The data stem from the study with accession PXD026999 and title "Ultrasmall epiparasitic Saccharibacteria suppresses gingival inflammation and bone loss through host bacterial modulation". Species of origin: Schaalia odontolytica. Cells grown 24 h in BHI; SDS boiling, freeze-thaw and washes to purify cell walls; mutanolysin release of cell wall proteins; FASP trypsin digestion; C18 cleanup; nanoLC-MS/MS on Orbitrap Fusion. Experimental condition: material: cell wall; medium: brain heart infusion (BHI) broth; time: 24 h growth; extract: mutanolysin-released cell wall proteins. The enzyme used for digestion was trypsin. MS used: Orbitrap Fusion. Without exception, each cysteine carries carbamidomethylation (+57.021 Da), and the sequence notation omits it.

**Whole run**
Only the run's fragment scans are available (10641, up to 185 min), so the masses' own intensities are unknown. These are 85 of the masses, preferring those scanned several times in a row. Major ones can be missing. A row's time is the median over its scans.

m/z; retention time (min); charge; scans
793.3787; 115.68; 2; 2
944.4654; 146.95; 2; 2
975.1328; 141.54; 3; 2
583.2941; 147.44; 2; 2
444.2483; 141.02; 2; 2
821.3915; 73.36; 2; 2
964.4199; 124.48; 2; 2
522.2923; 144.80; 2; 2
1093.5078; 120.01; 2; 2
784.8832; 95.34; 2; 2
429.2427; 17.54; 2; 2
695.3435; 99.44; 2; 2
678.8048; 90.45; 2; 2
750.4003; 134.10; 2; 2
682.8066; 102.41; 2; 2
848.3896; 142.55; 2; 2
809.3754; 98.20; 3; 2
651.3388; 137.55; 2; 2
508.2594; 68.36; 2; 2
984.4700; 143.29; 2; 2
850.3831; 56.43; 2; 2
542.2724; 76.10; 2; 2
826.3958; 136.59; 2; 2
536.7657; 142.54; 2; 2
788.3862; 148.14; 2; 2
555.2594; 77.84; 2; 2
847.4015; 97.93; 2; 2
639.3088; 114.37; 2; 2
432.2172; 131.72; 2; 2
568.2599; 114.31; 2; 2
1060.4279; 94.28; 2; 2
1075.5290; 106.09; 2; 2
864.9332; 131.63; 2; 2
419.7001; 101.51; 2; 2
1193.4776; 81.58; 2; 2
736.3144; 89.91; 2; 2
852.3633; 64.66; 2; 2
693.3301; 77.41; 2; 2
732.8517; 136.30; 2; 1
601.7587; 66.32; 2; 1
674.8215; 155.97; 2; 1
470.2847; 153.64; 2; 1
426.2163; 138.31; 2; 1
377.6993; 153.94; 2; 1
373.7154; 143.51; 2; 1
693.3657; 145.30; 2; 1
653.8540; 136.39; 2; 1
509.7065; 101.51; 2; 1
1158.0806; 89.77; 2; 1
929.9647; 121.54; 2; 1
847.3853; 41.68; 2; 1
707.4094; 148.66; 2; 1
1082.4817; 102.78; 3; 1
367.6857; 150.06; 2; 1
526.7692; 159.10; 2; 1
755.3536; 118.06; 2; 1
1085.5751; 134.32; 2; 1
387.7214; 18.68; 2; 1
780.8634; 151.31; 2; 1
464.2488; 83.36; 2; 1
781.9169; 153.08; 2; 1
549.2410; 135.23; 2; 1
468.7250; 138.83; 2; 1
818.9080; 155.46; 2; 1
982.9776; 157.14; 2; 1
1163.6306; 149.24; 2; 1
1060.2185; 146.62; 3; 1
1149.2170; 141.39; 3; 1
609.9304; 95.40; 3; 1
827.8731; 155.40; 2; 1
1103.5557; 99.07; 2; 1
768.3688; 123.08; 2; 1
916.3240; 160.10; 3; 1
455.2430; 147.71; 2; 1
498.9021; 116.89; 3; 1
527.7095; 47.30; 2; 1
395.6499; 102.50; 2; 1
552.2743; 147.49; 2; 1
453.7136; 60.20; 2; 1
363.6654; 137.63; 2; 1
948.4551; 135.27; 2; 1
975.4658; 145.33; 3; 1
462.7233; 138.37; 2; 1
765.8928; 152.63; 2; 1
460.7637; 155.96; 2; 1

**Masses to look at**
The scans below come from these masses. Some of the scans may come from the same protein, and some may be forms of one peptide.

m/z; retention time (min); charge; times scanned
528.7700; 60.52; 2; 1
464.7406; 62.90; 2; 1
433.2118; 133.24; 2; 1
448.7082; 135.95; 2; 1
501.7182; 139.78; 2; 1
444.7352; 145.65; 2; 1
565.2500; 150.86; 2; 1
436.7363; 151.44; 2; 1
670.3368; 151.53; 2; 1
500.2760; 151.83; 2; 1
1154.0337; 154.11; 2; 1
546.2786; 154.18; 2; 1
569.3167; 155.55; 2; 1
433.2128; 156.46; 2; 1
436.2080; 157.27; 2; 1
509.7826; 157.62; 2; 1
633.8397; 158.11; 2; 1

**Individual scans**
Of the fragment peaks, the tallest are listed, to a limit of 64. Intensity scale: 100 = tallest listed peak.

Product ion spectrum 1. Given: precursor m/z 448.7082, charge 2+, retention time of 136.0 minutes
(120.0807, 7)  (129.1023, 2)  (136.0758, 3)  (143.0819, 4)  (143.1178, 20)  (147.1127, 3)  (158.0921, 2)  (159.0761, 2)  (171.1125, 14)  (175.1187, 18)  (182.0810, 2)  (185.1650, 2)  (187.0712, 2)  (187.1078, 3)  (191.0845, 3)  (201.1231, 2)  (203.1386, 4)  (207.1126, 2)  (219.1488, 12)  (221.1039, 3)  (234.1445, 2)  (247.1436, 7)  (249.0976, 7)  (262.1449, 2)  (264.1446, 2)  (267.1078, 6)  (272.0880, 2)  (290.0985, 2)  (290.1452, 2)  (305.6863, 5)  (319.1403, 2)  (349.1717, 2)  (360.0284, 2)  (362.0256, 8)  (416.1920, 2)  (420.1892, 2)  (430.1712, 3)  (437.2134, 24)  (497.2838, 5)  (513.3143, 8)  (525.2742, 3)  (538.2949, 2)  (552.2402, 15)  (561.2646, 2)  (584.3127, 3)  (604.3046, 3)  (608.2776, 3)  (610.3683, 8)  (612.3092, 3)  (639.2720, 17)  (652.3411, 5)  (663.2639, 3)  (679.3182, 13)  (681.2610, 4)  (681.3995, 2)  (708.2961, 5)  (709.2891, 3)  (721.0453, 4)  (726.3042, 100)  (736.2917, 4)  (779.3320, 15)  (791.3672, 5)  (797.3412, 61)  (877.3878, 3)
Identified fragments:
y1 +R 175.1187
y2 +D 290.1452
y3 +F 437.2134
y4 +D 552.2402
y5 +S 639.2720
y6 +S 726.3042
y7 +A 797.3412
b2 +VA 171.1125
y1-NH3 158.0921
y3-NH3 420.1892
y6-H2O 708.2961
y7-H2O 779.3320
a2 143.1178
AS internal 159.0761
SSD-H2O internal 272.0880
SSD internal 290.0985
Imm-F 120.0807
Potential peptides:
1) VASSDFDR (confidence 99%)
Protein: Pyruvate dehydrogenase E1 component (APY09_07250, A0A0V8RT44)

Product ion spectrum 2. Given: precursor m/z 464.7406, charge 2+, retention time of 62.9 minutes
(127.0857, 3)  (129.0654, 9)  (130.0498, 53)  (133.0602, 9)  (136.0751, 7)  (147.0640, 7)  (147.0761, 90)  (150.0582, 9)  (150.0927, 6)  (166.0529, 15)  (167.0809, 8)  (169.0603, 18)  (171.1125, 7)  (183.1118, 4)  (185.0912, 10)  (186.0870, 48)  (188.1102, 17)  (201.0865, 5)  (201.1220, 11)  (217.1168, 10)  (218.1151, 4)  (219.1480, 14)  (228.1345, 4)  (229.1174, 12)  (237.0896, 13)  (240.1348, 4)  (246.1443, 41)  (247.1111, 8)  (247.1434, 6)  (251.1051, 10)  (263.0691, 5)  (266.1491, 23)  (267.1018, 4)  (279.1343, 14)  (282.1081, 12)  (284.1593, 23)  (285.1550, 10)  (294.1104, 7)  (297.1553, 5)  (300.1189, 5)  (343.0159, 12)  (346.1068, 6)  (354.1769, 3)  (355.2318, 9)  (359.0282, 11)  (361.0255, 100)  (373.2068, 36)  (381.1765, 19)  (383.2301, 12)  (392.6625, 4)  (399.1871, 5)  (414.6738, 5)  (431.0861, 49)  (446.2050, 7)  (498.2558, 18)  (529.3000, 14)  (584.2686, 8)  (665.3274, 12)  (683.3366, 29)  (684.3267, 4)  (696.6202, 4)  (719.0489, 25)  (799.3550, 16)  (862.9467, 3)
Identified fragments:
y1 +Q 147.0761
y2 +V 246.1443
y5 +PSV 529.3000
b2 +GQ 186.0870
b3 +V 285.1550
b6 +DPS 584.2686
b7 +V 683.3366
y1-H2O 129.0654
y1-NH3 130.0498
y2-H2O 228.1345
y2-NH3 229.1174
b2-NH3 169.0603
b7-H2O 665.3274
PSV-H2O internal 266.1491
DPS-H2O internal 282.1081
PSV internal 284.1593
DPS internal 300.1189
PSVV internal 383.2301
VDPS internal 399.1871
Potential peptides:
1) GQVDPSVVQ (confidence 99%)
Protein: Pyruvate dehydrogenase E1 component (APY09_07250, A0A0V8RT44)

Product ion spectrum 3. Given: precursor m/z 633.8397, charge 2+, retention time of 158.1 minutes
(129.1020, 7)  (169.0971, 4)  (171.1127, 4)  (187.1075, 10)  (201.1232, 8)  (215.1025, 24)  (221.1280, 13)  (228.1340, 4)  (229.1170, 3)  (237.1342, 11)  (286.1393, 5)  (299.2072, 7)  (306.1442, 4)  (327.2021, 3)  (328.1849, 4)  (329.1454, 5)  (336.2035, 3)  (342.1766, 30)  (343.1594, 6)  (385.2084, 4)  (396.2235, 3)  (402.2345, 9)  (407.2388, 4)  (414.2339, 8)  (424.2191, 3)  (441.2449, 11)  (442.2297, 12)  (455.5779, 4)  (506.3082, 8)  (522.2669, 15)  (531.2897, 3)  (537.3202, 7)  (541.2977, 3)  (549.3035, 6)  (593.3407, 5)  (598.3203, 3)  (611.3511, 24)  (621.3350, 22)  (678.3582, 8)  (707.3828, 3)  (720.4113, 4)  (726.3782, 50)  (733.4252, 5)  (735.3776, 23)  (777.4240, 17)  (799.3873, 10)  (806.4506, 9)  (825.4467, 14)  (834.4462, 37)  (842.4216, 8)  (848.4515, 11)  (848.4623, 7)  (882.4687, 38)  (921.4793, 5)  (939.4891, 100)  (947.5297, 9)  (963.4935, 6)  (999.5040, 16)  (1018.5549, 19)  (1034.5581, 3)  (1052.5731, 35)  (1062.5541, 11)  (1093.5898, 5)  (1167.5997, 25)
Identified fragments:
y4 402.2345
y5 +F 549.3035
y7 +AI 733.4252
y8 +D 848.4515
y10 +GL 1018.5549
b3 +TFG 306.1442
y1-H2O 129.1020
y2-NH3 201.1232
y4-NH3 385.2084
y5-H2O 531.2897
a2 221.1280
Potential peptides:
1) TFGLDAIFPSAK (confidence 90%)
Protein: Pyruvate dehydrogenase E1 component (APY09_07250, A0A0V8RT44)

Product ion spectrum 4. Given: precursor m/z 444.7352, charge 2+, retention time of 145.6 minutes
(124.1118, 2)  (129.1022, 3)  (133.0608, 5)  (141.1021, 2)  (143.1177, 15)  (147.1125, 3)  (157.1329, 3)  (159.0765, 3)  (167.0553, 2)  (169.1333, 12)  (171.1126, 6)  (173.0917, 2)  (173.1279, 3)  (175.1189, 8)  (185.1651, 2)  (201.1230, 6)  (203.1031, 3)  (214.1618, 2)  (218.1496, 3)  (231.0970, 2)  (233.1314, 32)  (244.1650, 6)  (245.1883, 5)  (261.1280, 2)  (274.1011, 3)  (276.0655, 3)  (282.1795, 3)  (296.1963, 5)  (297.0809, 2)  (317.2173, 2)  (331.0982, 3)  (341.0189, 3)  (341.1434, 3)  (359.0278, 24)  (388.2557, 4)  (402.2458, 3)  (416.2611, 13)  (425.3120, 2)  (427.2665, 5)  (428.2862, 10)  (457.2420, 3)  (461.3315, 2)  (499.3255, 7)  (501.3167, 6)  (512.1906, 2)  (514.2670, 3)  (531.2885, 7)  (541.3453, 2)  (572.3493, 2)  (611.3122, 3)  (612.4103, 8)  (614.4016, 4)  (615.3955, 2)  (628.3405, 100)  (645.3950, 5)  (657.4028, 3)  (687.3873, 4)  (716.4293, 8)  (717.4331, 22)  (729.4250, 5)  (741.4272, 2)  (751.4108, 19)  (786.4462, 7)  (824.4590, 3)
Identified fragments:
y1 +R 175.1189
y3 +QI 416.2611
y4 +D 531.2885
y5 +P 628.3405
y6 +L 741.4272
b2 +M(ox)L 261.1280
y4-NH3 514.2670
y5-NH3 611.3122
a2 233.1314
PDQ internal 341.1434
Potential peptides:
1) M(ox)LPDQIR (confidence 98%)
Protein: Pyruvate dehydrogenase E1 component (APY09_07250, A0A0V8RT44)

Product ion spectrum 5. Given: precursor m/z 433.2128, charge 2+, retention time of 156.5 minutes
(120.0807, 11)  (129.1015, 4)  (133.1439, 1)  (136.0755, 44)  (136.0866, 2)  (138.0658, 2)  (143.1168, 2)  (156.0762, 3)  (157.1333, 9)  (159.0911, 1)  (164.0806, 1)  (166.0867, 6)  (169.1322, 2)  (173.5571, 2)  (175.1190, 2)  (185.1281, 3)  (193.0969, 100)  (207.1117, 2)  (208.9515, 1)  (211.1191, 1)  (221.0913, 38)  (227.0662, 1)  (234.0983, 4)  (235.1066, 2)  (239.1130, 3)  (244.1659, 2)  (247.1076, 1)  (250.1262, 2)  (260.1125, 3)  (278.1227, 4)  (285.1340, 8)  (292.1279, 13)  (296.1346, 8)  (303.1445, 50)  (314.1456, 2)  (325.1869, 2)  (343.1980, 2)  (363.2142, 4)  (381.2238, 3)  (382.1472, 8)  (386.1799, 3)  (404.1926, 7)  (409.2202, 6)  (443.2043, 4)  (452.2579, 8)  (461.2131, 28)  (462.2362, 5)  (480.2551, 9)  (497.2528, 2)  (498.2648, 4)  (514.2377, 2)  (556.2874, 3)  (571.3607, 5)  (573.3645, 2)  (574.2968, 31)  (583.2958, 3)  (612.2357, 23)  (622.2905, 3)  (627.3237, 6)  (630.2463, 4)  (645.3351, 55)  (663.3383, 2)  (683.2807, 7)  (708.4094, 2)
Identified fragments:
y1 +F 166.0867
y2 +H 303.1445
y3 +T 404.1926
y4 +G 461.2131
y5 +L 574.2968
y6 +A 645.3351
b2 +GY 221.0913
b3 +A 292.1279
b5 +LG 462.2362
y2-H2O 285.1340
y3-H2O 386.1799
y4-H2O 443.2043
y5-H2O 556.2874
y6-H2O 627.3237
a2 193.0969
AL-CO internal 157.1333
AL internal 185.1281
YA-CO internal 207.1117
TH-CO internal 211.1191
YA internal 235.1066
TH internal 239.1130
GTH-H2O internal 278.1227
GTH internal 296.1346
ALGT internal 343.1980
LGTH internal 409.2202
Imm-F 120.0807
Imm-Y 136.0755
Potential peptides:
1) GYALGTHF (confidence 99%)
Protein: Pyruvate dehydrogenase E1 component (APY09_07250, A0A0V8RT44)

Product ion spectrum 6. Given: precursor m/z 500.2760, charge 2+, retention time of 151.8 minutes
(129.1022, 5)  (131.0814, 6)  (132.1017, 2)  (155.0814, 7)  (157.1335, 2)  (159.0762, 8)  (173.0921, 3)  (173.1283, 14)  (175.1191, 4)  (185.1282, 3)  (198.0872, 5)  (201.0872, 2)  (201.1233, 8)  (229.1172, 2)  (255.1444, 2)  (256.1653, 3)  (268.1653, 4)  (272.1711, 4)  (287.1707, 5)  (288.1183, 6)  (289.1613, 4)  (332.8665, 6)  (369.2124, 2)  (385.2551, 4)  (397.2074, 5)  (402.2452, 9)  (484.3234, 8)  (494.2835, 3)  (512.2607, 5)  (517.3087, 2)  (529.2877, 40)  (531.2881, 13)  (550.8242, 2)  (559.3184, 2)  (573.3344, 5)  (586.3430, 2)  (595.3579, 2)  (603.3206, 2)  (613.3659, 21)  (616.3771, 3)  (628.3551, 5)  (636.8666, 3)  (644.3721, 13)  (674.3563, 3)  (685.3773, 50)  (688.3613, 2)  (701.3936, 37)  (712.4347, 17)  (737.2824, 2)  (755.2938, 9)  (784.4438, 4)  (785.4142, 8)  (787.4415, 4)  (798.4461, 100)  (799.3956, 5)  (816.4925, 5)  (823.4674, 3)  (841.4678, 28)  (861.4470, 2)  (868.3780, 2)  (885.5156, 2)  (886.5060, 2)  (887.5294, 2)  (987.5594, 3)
Identified fragments:
y1 +R 175.1191
y4 +PWA 529.2877
y5 +V 628.3551
y6 +G 685.3773
y7 +V 784.4438
y8 +G 841.4678
b2 +AS 159.0762
y4-NH3 512.2607
b3-H2O 198.0872
a2 131.0814
VGV internal 256.1653
Potential peptides:
1) ASGVGVPWAR (confidence 90%)
Protein: Pyruvate dehydrogenase E1 component (APY09_07250, A0A0V8RT44)

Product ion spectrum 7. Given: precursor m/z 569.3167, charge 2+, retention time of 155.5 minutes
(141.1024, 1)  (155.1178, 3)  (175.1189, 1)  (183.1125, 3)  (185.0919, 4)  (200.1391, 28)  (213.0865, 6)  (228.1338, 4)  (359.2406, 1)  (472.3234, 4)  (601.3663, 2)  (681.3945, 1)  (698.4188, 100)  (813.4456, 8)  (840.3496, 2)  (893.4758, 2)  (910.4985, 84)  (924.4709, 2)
Identified fragments:
y1 +R 175.1189
y3 +AL 359.2406
y4 +L 472.3234
y5 +E 601.3663
y6 +P 698.4188
y7 +D 813.4456
y8 +P 910.4985
b2 +NI 228.1338
y6-NH3 681.3945
y8-NH3 893.4758
a2 200.1391
PD-CO internal 185.0919
PD internal 213.0865
Potential peptides:
1) NIPDPELALR (confidence 99%)
Protein: Demethylmenaquinone methyltransferase (menG, A0A2I1I232)

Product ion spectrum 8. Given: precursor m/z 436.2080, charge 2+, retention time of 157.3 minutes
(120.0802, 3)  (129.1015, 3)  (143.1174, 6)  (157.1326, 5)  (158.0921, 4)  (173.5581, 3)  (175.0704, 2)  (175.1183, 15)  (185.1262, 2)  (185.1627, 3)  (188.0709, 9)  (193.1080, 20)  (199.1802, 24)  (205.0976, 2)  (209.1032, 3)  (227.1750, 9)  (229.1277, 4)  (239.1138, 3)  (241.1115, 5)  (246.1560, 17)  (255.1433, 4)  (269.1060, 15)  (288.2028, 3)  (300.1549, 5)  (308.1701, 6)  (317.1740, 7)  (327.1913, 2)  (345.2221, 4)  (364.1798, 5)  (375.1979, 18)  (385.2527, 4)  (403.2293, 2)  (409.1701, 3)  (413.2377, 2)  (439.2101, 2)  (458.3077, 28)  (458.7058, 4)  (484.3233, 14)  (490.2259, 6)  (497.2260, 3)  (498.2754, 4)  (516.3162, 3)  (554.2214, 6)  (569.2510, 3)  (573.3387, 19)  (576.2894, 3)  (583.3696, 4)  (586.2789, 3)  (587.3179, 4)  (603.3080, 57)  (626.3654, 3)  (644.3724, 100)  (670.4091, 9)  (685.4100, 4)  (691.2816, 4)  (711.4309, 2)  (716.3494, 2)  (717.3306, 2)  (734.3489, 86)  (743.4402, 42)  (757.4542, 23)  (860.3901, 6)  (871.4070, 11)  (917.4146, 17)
Identified fragments:
y1 +R 175.1183
y2 +A 246.1560
y3 +E 375.1979
y4 +D 490.2259
y5 +L 603.3080
y6 +M 734.3489
b2 +HM 269.1060
y1-NH3 158.0921
y2-NH3 229.1277
y5-NH3 586.2789
b3-H2O 364.1798
a2 241.1115
p 871.4070
Potential peptides:
1) HMLDEAR (confidence 99%)
Protein: Pyruvate dehydrogenase E1 component (APY09_07250, A0A0V8RT44)

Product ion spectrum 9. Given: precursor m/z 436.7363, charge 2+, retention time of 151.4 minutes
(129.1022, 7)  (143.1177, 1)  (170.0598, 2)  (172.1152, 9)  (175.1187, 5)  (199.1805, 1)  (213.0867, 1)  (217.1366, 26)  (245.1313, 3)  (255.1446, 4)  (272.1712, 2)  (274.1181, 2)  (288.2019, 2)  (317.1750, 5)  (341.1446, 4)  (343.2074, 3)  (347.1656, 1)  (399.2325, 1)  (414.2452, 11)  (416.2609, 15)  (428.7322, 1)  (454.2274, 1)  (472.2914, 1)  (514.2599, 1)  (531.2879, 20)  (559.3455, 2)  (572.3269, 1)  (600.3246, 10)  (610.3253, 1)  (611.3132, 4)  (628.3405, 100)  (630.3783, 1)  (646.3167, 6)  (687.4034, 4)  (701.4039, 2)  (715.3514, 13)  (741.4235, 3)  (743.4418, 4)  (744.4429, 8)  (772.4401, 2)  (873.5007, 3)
Against scan 4, the neutral mass is about 16.00 Da lighter. The peaks in common include that scan's y1, y3, y4, y5 and y6. Moved by the same mass: that scan's b2 to 245.1313.
Identified fragments:
y1 +R 175.1187
y2 +I 288.2019
y3 +Q 416.2609
y4 +D 531.2879
y5 +P 628.3405
y6 +L 741.4235
b2 +ML 245.1313
y3-NH3 399.2325
y4-NH3 514.2599
y5-H2O 610.3253
y5-NH3 611.3132
a2 217.1366
PD internal 213.0867
PDQ internal 341.1446
LPDQ internal 454.2274
Potential peptides:
1) MLPDQIR (confidence 99%)
Protein: Pyruvate dehydrogenase E1 component (APY09_07250, A0A0V8RT44)

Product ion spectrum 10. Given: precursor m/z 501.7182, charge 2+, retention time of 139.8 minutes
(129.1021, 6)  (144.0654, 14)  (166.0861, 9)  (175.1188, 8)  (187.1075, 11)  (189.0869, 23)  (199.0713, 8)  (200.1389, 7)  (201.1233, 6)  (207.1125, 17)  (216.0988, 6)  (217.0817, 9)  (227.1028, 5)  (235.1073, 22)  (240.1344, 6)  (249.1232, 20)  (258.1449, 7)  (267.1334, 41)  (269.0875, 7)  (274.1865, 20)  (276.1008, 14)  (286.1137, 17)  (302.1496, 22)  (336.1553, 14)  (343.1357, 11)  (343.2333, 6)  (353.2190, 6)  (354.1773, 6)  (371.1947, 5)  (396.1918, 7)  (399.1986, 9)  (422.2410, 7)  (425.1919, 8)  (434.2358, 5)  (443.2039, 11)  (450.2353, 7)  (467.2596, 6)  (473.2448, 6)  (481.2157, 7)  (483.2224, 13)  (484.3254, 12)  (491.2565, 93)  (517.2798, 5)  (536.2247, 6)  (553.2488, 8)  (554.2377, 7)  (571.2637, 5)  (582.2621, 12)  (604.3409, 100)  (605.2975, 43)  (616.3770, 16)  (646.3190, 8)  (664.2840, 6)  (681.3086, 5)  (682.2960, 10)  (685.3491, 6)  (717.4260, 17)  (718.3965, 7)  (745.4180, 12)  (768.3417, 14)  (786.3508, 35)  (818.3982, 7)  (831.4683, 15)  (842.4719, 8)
Identified fragments:
y3 +HTW 443.2039
y4 +Q 571.2637
y6 +SQ 786.3508
b2 +DT 217.0817
y3-H2O 425.1919
y4-H2O 553.2488
y4-NH3 554.2377
y5-H2O 681.3086
y5-NH3 682.2960
y6-H2O 768.3417
b2-H2O 199.0713
a2 189.0869
Potential peptides:
1) DTSQQHTW (confidence 55%)
2) other (confidence 45%)
Protein: Pyruvate dehydrogenase E1 component (APY09_07250, A0A0V8RT44), if the peptide is right

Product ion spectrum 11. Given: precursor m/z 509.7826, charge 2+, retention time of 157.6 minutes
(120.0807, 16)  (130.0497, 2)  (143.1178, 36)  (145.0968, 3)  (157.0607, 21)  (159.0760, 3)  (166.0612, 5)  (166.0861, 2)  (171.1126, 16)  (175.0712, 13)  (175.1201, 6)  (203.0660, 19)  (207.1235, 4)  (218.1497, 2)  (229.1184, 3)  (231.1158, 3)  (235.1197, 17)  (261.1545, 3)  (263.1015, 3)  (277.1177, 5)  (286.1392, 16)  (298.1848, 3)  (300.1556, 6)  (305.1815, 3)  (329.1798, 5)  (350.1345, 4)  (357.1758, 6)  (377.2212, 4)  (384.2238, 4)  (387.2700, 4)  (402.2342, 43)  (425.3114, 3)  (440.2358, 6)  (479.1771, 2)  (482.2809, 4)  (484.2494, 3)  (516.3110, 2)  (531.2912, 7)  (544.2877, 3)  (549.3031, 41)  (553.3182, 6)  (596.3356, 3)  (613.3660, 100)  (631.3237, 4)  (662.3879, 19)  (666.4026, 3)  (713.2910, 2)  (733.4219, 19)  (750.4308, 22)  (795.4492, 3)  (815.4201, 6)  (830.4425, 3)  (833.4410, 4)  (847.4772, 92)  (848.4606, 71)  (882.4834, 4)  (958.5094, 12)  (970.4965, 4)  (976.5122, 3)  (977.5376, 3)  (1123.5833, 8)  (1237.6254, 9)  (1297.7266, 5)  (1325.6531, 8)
Compared with scan 3, this peptide measures about 248.11 Da lighter. The peaks in common include scan 3's y4, y5 and y7.
Identified fragments:
y2 +AK 218.1497
y3 +S 305.1815
y4 +P 402.2342
y5 +F 549.3031
y6 +I 662.3879
y7 +A 733.4219
b2 +GL 171.1126
b3 +D 286.1392
b4 +A 357.1758
y4-H2O 384.2238
y5-H2O 531.2912
y8-H2O 830.4425
a2 143.1178
a4 329.1798
LDA internal 300.1556
Imm-F 120.0807
Potential peptides:
1) GLDAIFPSAK (confidence 99%)
Protein: Pyruvate dehydrogenase E1 component (APY09_07250, A0A0V8RT44)

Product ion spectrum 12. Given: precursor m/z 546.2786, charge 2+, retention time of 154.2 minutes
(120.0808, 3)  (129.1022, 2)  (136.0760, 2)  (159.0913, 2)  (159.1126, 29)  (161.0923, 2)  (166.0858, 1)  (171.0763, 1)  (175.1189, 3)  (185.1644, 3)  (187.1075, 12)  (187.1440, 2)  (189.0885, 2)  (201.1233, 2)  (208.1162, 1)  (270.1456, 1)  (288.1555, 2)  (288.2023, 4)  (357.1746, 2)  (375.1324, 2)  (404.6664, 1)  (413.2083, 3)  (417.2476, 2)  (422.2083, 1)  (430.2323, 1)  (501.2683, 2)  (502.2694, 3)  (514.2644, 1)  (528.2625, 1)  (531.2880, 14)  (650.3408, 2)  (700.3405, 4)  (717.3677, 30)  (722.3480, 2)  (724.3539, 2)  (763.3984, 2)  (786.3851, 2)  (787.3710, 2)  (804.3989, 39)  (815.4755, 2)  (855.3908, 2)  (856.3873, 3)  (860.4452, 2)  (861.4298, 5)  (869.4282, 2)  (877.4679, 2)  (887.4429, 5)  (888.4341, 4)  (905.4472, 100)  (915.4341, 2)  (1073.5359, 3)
Identified fragments:
y1 +R 175.1189
y2 +L 288.2023
y3 +E 417.2476
y4 +N 531.2880
y5 +W 717.3677
y6 +S 804.3989
y7 +T 905.4472
b2 +SV 187.1075
b3 +T 288.1555
y4-NH3 514.2644
y5-NH3 700.3405
y6-H2O 786.3851
y6-NH3 787.3710
y7-H2O 887.4429
b3-H2O 270.1456
b4-H2O 357.1746
a2 159.1126
TS-CO internal 161.0923
TS-H2O internal 171.0763
TS internal 189.0885
VT internal 201.1233
Imm-W 159.0913
Potential peptides:
1) SVTSWNELR (confidence 99%)
Protein: Pyruvate dehydrogenase E1 component (APY09_07250, A0A0V8RT44)

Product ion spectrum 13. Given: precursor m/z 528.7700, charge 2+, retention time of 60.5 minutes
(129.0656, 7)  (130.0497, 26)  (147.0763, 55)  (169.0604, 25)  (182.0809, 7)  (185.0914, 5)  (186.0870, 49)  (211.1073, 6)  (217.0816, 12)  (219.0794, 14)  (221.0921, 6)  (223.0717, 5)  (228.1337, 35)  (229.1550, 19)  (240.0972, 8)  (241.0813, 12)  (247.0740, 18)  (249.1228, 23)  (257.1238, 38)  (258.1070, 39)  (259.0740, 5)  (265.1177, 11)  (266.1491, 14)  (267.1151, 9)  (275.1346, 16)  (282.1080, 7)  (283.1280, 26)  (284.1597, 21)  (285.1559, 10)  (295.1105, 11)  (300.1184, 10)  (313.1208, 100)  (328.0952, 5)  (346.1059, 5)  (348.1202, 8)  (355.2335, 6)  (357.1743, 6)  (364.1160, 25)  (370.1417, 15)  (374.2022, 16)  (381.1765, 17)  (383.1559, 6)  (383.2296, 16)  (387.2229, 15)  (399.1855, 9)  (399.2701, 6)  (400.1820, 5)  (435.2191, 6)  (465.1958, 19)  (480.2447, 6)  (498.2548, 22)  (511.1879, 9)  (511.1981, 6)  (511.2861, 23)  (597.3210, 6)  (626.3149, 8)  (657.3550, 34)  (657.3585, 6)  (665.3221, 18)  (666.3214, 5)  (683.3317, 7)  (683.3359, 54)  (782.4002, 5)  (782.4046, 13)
Relative to scan 2, the neutral mass is about 128.06 Da heavier. The peaks in common include that scan's b2, b3, b7 and y1. Moved by the same mass: that scan's y2 to 374.2022 (y3 here), y5 to 657.3550 (y6 here).
Identified fragments:
y1 +Q 147.0763
y2 +Q 275.1346
y3 +V 374.2022
y6 +PSV 657.3550
b2 +GQ 186.0870
b3 +V 285.1559
b4 +D 400.1820
b7 +PSV 683.3359
b8 +V 782.4046
y1-H2O 129.0656
y1-NH3 130.0497
y2-H2O 257.1238
y2-NH3 258.1070
y3-NH3 357.1743
b2-NH3 169.0604
b4-NH3 383.1559
b7-H2O 665.3221
PSV-H2O internal 266.1491
DPS-H2O internal 282.1080
PSV internal 284.1597
DPS internal 300.1184
PSVV internal 383.2296
VDPS internal 399.1855
PSVVQ internal 511.2861
b7-H2O isotope 666.3214
Potential peptides:
1) GQVDPSVVQQ (confidence 99%)
Protein: Pyruvate dehydrogenase E1 component (APY09_07250, A0A0V8RT44)

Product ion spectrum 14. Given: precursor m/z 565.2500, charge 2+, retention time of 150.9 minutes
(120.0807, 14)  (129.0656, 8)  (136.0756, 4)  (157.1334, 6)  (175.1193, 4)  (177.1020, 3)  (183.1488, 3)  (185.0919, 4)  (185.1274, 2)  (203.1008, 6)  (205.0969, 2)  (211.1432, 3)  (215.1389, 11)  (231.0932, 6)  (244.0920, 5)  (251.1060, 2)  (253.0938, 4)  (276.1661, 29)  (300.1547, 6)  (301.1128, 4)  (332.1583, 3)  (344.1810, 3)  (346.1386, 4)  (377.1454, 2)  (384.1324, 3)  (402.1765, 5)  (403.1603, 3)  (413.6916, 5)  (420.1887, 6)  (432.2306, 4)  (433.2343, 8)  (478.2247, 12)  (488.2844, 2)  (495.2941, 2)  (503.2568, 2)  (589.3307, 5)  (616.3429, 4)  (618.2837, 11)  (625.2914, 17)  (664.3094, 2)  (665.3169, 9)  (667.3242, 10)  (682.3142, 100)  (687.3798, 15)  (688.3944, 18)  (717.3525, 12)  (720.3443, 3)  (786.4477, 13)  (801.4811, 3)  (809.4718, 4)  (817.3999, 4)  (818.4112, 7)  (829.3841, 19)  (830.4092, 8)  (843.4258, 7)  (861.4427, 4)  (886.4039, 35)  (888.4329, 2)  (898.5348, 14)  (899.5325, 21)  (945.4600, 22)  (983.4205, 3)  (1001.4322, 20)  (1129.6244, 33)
Identified fragments:
y1 +R 175.1193
y2 +T 276.1661
y4 +SD 478.2247
y5 +F 625.2914
y6 +G 682.3142
y7 +F 829.3841
y8 +G 886.4039
y9 +D 1001.4322
b2 +GA 129.0656
b3 +D 244.0920
b4 +G 301.1128
y6-H2O 664.3094
y9-H2O 983.4205
GF-CO internal 177.1020
GF internal 205.0969
DGFG internal 377.1454
Imm-F 120.0807
Potential peptides:
1) GADGFGFSDTR (confidence 99%)
Protein: Pyruvate dehydrogenase E1 component (APY09_07250, A0A0V8RT44)

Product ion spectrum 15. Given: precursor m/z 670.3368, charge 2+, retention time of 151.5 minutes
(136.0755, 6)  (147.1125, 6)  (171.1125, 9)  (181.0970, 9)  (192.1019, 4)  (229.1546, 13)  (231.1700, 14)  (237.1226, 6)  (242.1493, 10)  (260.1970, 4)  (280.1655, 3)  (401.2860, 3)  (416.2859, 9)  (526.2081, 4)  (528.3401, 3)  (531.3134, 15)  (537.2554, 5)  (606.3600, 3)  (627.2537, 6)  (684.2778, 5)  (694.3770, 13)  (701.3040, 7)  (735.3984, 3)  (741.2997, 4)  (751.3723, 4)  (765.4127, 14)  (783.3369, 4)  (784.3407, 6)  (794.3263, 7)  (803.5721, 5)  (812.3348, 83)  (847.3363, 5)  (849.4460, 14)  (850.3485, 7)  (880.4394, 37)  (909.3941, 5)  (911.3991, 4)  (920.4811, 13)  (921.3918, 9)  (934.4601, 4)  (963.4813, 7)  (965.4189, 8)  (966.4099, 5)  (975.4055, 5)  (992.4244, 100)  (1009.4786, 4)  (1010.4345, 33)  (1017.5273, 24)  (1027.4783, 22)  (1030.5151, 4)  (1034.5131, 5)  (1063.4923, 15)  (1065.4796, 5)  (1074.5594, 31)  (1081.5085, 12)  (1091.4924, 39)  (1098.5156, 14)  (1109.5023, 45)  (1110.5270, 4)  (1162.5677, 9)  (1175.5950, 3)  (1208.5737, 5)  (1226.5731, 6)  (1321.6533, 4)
Identified fragments:
y2 +VL 231.1700
y5 +PTV 528.3401
b5 526.2081
b6 +T 627.2537
b7 +G 684.2778
b8 +Q 812.3348
b9 +P 909.3941
b10 +T 1010.4345
b11 +V 1109.5023
b12 +V 1208.5737
b8-H2O 794.3263
b10-H2O 992.4244
b11-H2O 1091.4924
a8 784.3407
a11 1081.5085
Potential peptides:
1) AAMDHTGQPTVVL (confidence 99%)
Protein: Pyruvate dehydrogenase E1 component (APY09_07250, A0A0V8RT44)

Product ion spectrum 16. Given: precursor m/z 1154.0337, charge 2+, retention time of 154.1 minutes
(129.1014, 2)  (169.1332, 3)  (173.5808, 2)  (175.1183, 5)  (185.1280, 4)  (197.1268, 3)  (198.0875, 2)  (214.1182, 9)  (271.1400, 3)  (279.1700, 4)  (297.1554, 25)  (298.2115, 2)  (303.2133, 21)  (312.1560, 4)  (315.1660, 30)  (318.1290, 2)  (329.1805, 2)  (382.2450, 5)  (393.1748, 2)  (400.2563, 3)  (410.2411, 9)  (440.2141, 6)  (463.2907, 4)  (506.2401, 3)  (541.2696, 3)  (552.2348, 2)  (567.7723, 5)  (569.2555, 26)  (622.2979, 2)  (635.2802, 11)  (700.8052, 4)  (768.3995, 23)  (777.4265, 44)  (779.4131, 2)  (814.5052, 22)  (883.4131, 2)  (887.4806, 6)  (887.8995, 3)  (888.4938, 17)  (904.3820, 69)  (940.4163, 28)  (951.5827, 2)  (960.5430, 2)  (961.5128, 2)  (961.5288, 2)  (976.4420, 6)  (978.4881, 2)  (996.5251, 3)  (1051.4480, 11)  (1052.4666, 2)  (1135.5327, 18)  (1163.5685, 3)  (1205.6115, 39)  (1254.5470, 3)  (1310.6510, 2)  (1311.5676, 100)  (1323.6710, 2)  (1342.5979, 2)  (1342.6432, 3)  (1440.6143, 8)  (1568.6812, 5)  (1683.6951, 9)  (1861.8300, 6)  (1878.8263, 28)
Identified fragments:
y1 +R 175.1183
y4 +AME 506.2401
y5 +E 635.2802
y8 +PGD 904.3820
y9 +F 1051.4480
y11 +PY 1311.5676
y12 +E 1440.6143
y13 +Q 1568.6812
y14 +D 1683.6951
y16++ +PV 940.4163
b2 +VN 214.1182
b3 +T 315.1660
y16-H2O 1861.8300
b3-H2O 297.1554
b4-H2O 410.2411
b9-H2O 978.4881
PV-CO internal 169.1332
PV internal 197.1268
PVD internal 312.1560
NTI internal 329.1805
PVDQ internal 440.2141
PVDQE internal 569.2555
Potential peptides:
1) VNTIPVDQEPYFPGDEAMER (confidence 99%)
Protein: Pyruvate dehydrogenase E1 component (APY09_07250, A0A0V8RT44)

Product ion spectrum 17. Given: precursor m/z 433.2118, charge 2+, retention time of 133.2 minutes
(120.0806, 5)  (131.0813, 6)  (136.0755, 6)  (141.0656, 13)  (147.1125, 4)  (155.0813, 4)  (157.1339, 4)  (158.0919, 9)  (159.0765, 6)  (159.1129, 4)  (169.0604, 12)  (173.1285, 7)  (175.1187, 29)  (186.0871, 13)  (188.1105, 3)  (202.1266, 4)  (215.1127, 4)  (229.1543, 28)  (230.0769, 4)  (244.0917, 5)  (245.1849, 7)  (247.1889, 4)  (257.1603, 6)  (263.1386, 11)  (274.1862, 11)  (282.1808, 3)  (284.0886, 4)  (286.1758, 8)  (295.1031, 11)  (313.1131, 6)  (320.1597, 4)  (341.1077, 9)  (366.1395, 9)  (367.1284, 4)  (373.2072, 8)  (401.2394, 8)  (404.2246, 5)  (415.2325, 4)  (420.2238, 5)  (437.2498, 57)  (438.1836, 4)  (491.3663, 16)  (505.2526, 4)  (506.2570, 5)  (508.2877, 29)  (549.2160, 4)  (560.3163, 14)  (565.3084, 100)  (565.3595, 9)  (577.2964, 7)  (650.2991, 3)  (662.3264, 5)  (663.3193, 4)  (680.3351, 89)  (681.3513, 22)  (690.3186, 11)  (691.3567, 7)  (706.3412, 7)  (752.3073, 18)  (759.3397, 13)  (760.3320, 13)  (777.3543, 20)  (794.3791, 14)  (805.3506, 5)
Identified fragments:
y1 +R 175.1187
y2 +V 274.1862
y3 +Y 437.2498
y4 +A 508.2877
y5 +G 565.3084
y6 +D 680.3351
y7 +N 794.3791
b2 +AN 186.0871
y2-NH3 257.1603
y3-NH3 420.2238
y6-H2O 662.3264
y7-NH3 777.3543
b2-NH3 169.0604
b3-NH3 284.0886
b4-NH3 341.1077
a2 158.0919
ND internal 230.0769
DGA internal 244.0917
YV internal 263.1386
Imm-Y 136.0755
Potential peptides:
1) ANDGAYVR (confidence 99%)
Protein: Pyruvate dehydrogenase E1 component (APY09_07250, A0A0V8RT44)

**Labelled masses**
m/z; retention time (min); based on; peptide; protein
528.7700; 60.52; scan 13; GQVDPSVVQQ; Pyruvate dehydrogenase E1 component (A0A0V8RT44)
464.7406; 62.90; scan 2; GQVDPSVVQ; Pyruvate dehydrogenase E1 component (A0A0V8RT44)
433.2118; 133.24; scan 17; ANDGAYVR; Pyruvate dehydrogenase E1 component (A0A0V8RT44)
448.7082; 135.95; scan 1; VASSDFDR; Pyruvate dehydrogenase E1 component (A0A0V8RT44)
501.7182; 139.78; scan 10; DTSQQHTW (uncertain); Pyruvate dehydrogenase E1 component (A0A0V8RT44), if the peptide is right
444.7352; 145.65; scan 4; M(ox)LPDQIR; Pyruvate dehydrogenase E1 component (A0A0V8RT44)
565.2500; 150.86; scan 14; GADGFGFSDTR; Pyruvate dehydrogenase E1 component (A0A0V8RT44)
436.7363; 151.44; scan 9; MLPDQIR; Pyruvate dehydrogenase E1 component (A0A0V8RT44)
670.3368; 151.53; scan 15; AAMDHTGQPTVVL; Pyruvate dehydrogenase E1 component (A0A0V8RT44)
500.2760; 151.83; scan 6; ASGVGVPWAR; Pyruvate dehydrogenase E1 component (A0A0V8RT44)
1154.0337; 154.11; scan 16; VNTIPVDQEPYFPGDEAMER; Pyruvate dehydrogenase E1 component (A0A0V8RT44)
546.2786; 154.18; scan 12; SVTSWNELR; Pyruvate dehydrogenase E1 component (A0A0V8RT44)
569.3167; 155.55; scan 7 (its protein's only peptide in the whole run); NIPDPELALR; menG (rests on one peptide)
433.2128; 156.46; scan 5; GYALGTHF; Pyruvate dehydrogenase E1 component (A0A0V8RT44)
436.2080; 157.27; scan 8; HMLDEAR; Pyruvate dehydrogenase E1 component (A0A0V8RT44)
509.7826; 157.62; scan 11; GLDAIFPSAK; Pyruvate dehydrogenase E1 component (A0A0V8RT44)
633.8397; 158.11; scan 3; TFGLDAIFPSAK; Pyruvate dehydrogenase E1 component (A0A0V8RT44)

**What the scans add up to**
- Scans 1, 2, 3, 4, 5, 6, 8, 9, 11, 12, 13, 14, 15, 16 and 17: 14 peptides of Pyruvate dehydrogenase E1 component (APY09_07250, A0A0V8RT44). These scans cover residues 51-57, 72-91, 340-347, 388-400, 406-413, 543-554, 753-762, 780-788, 823-837, 848-858 and 884-893 of its 914 residues. Scan 10 may belong here too.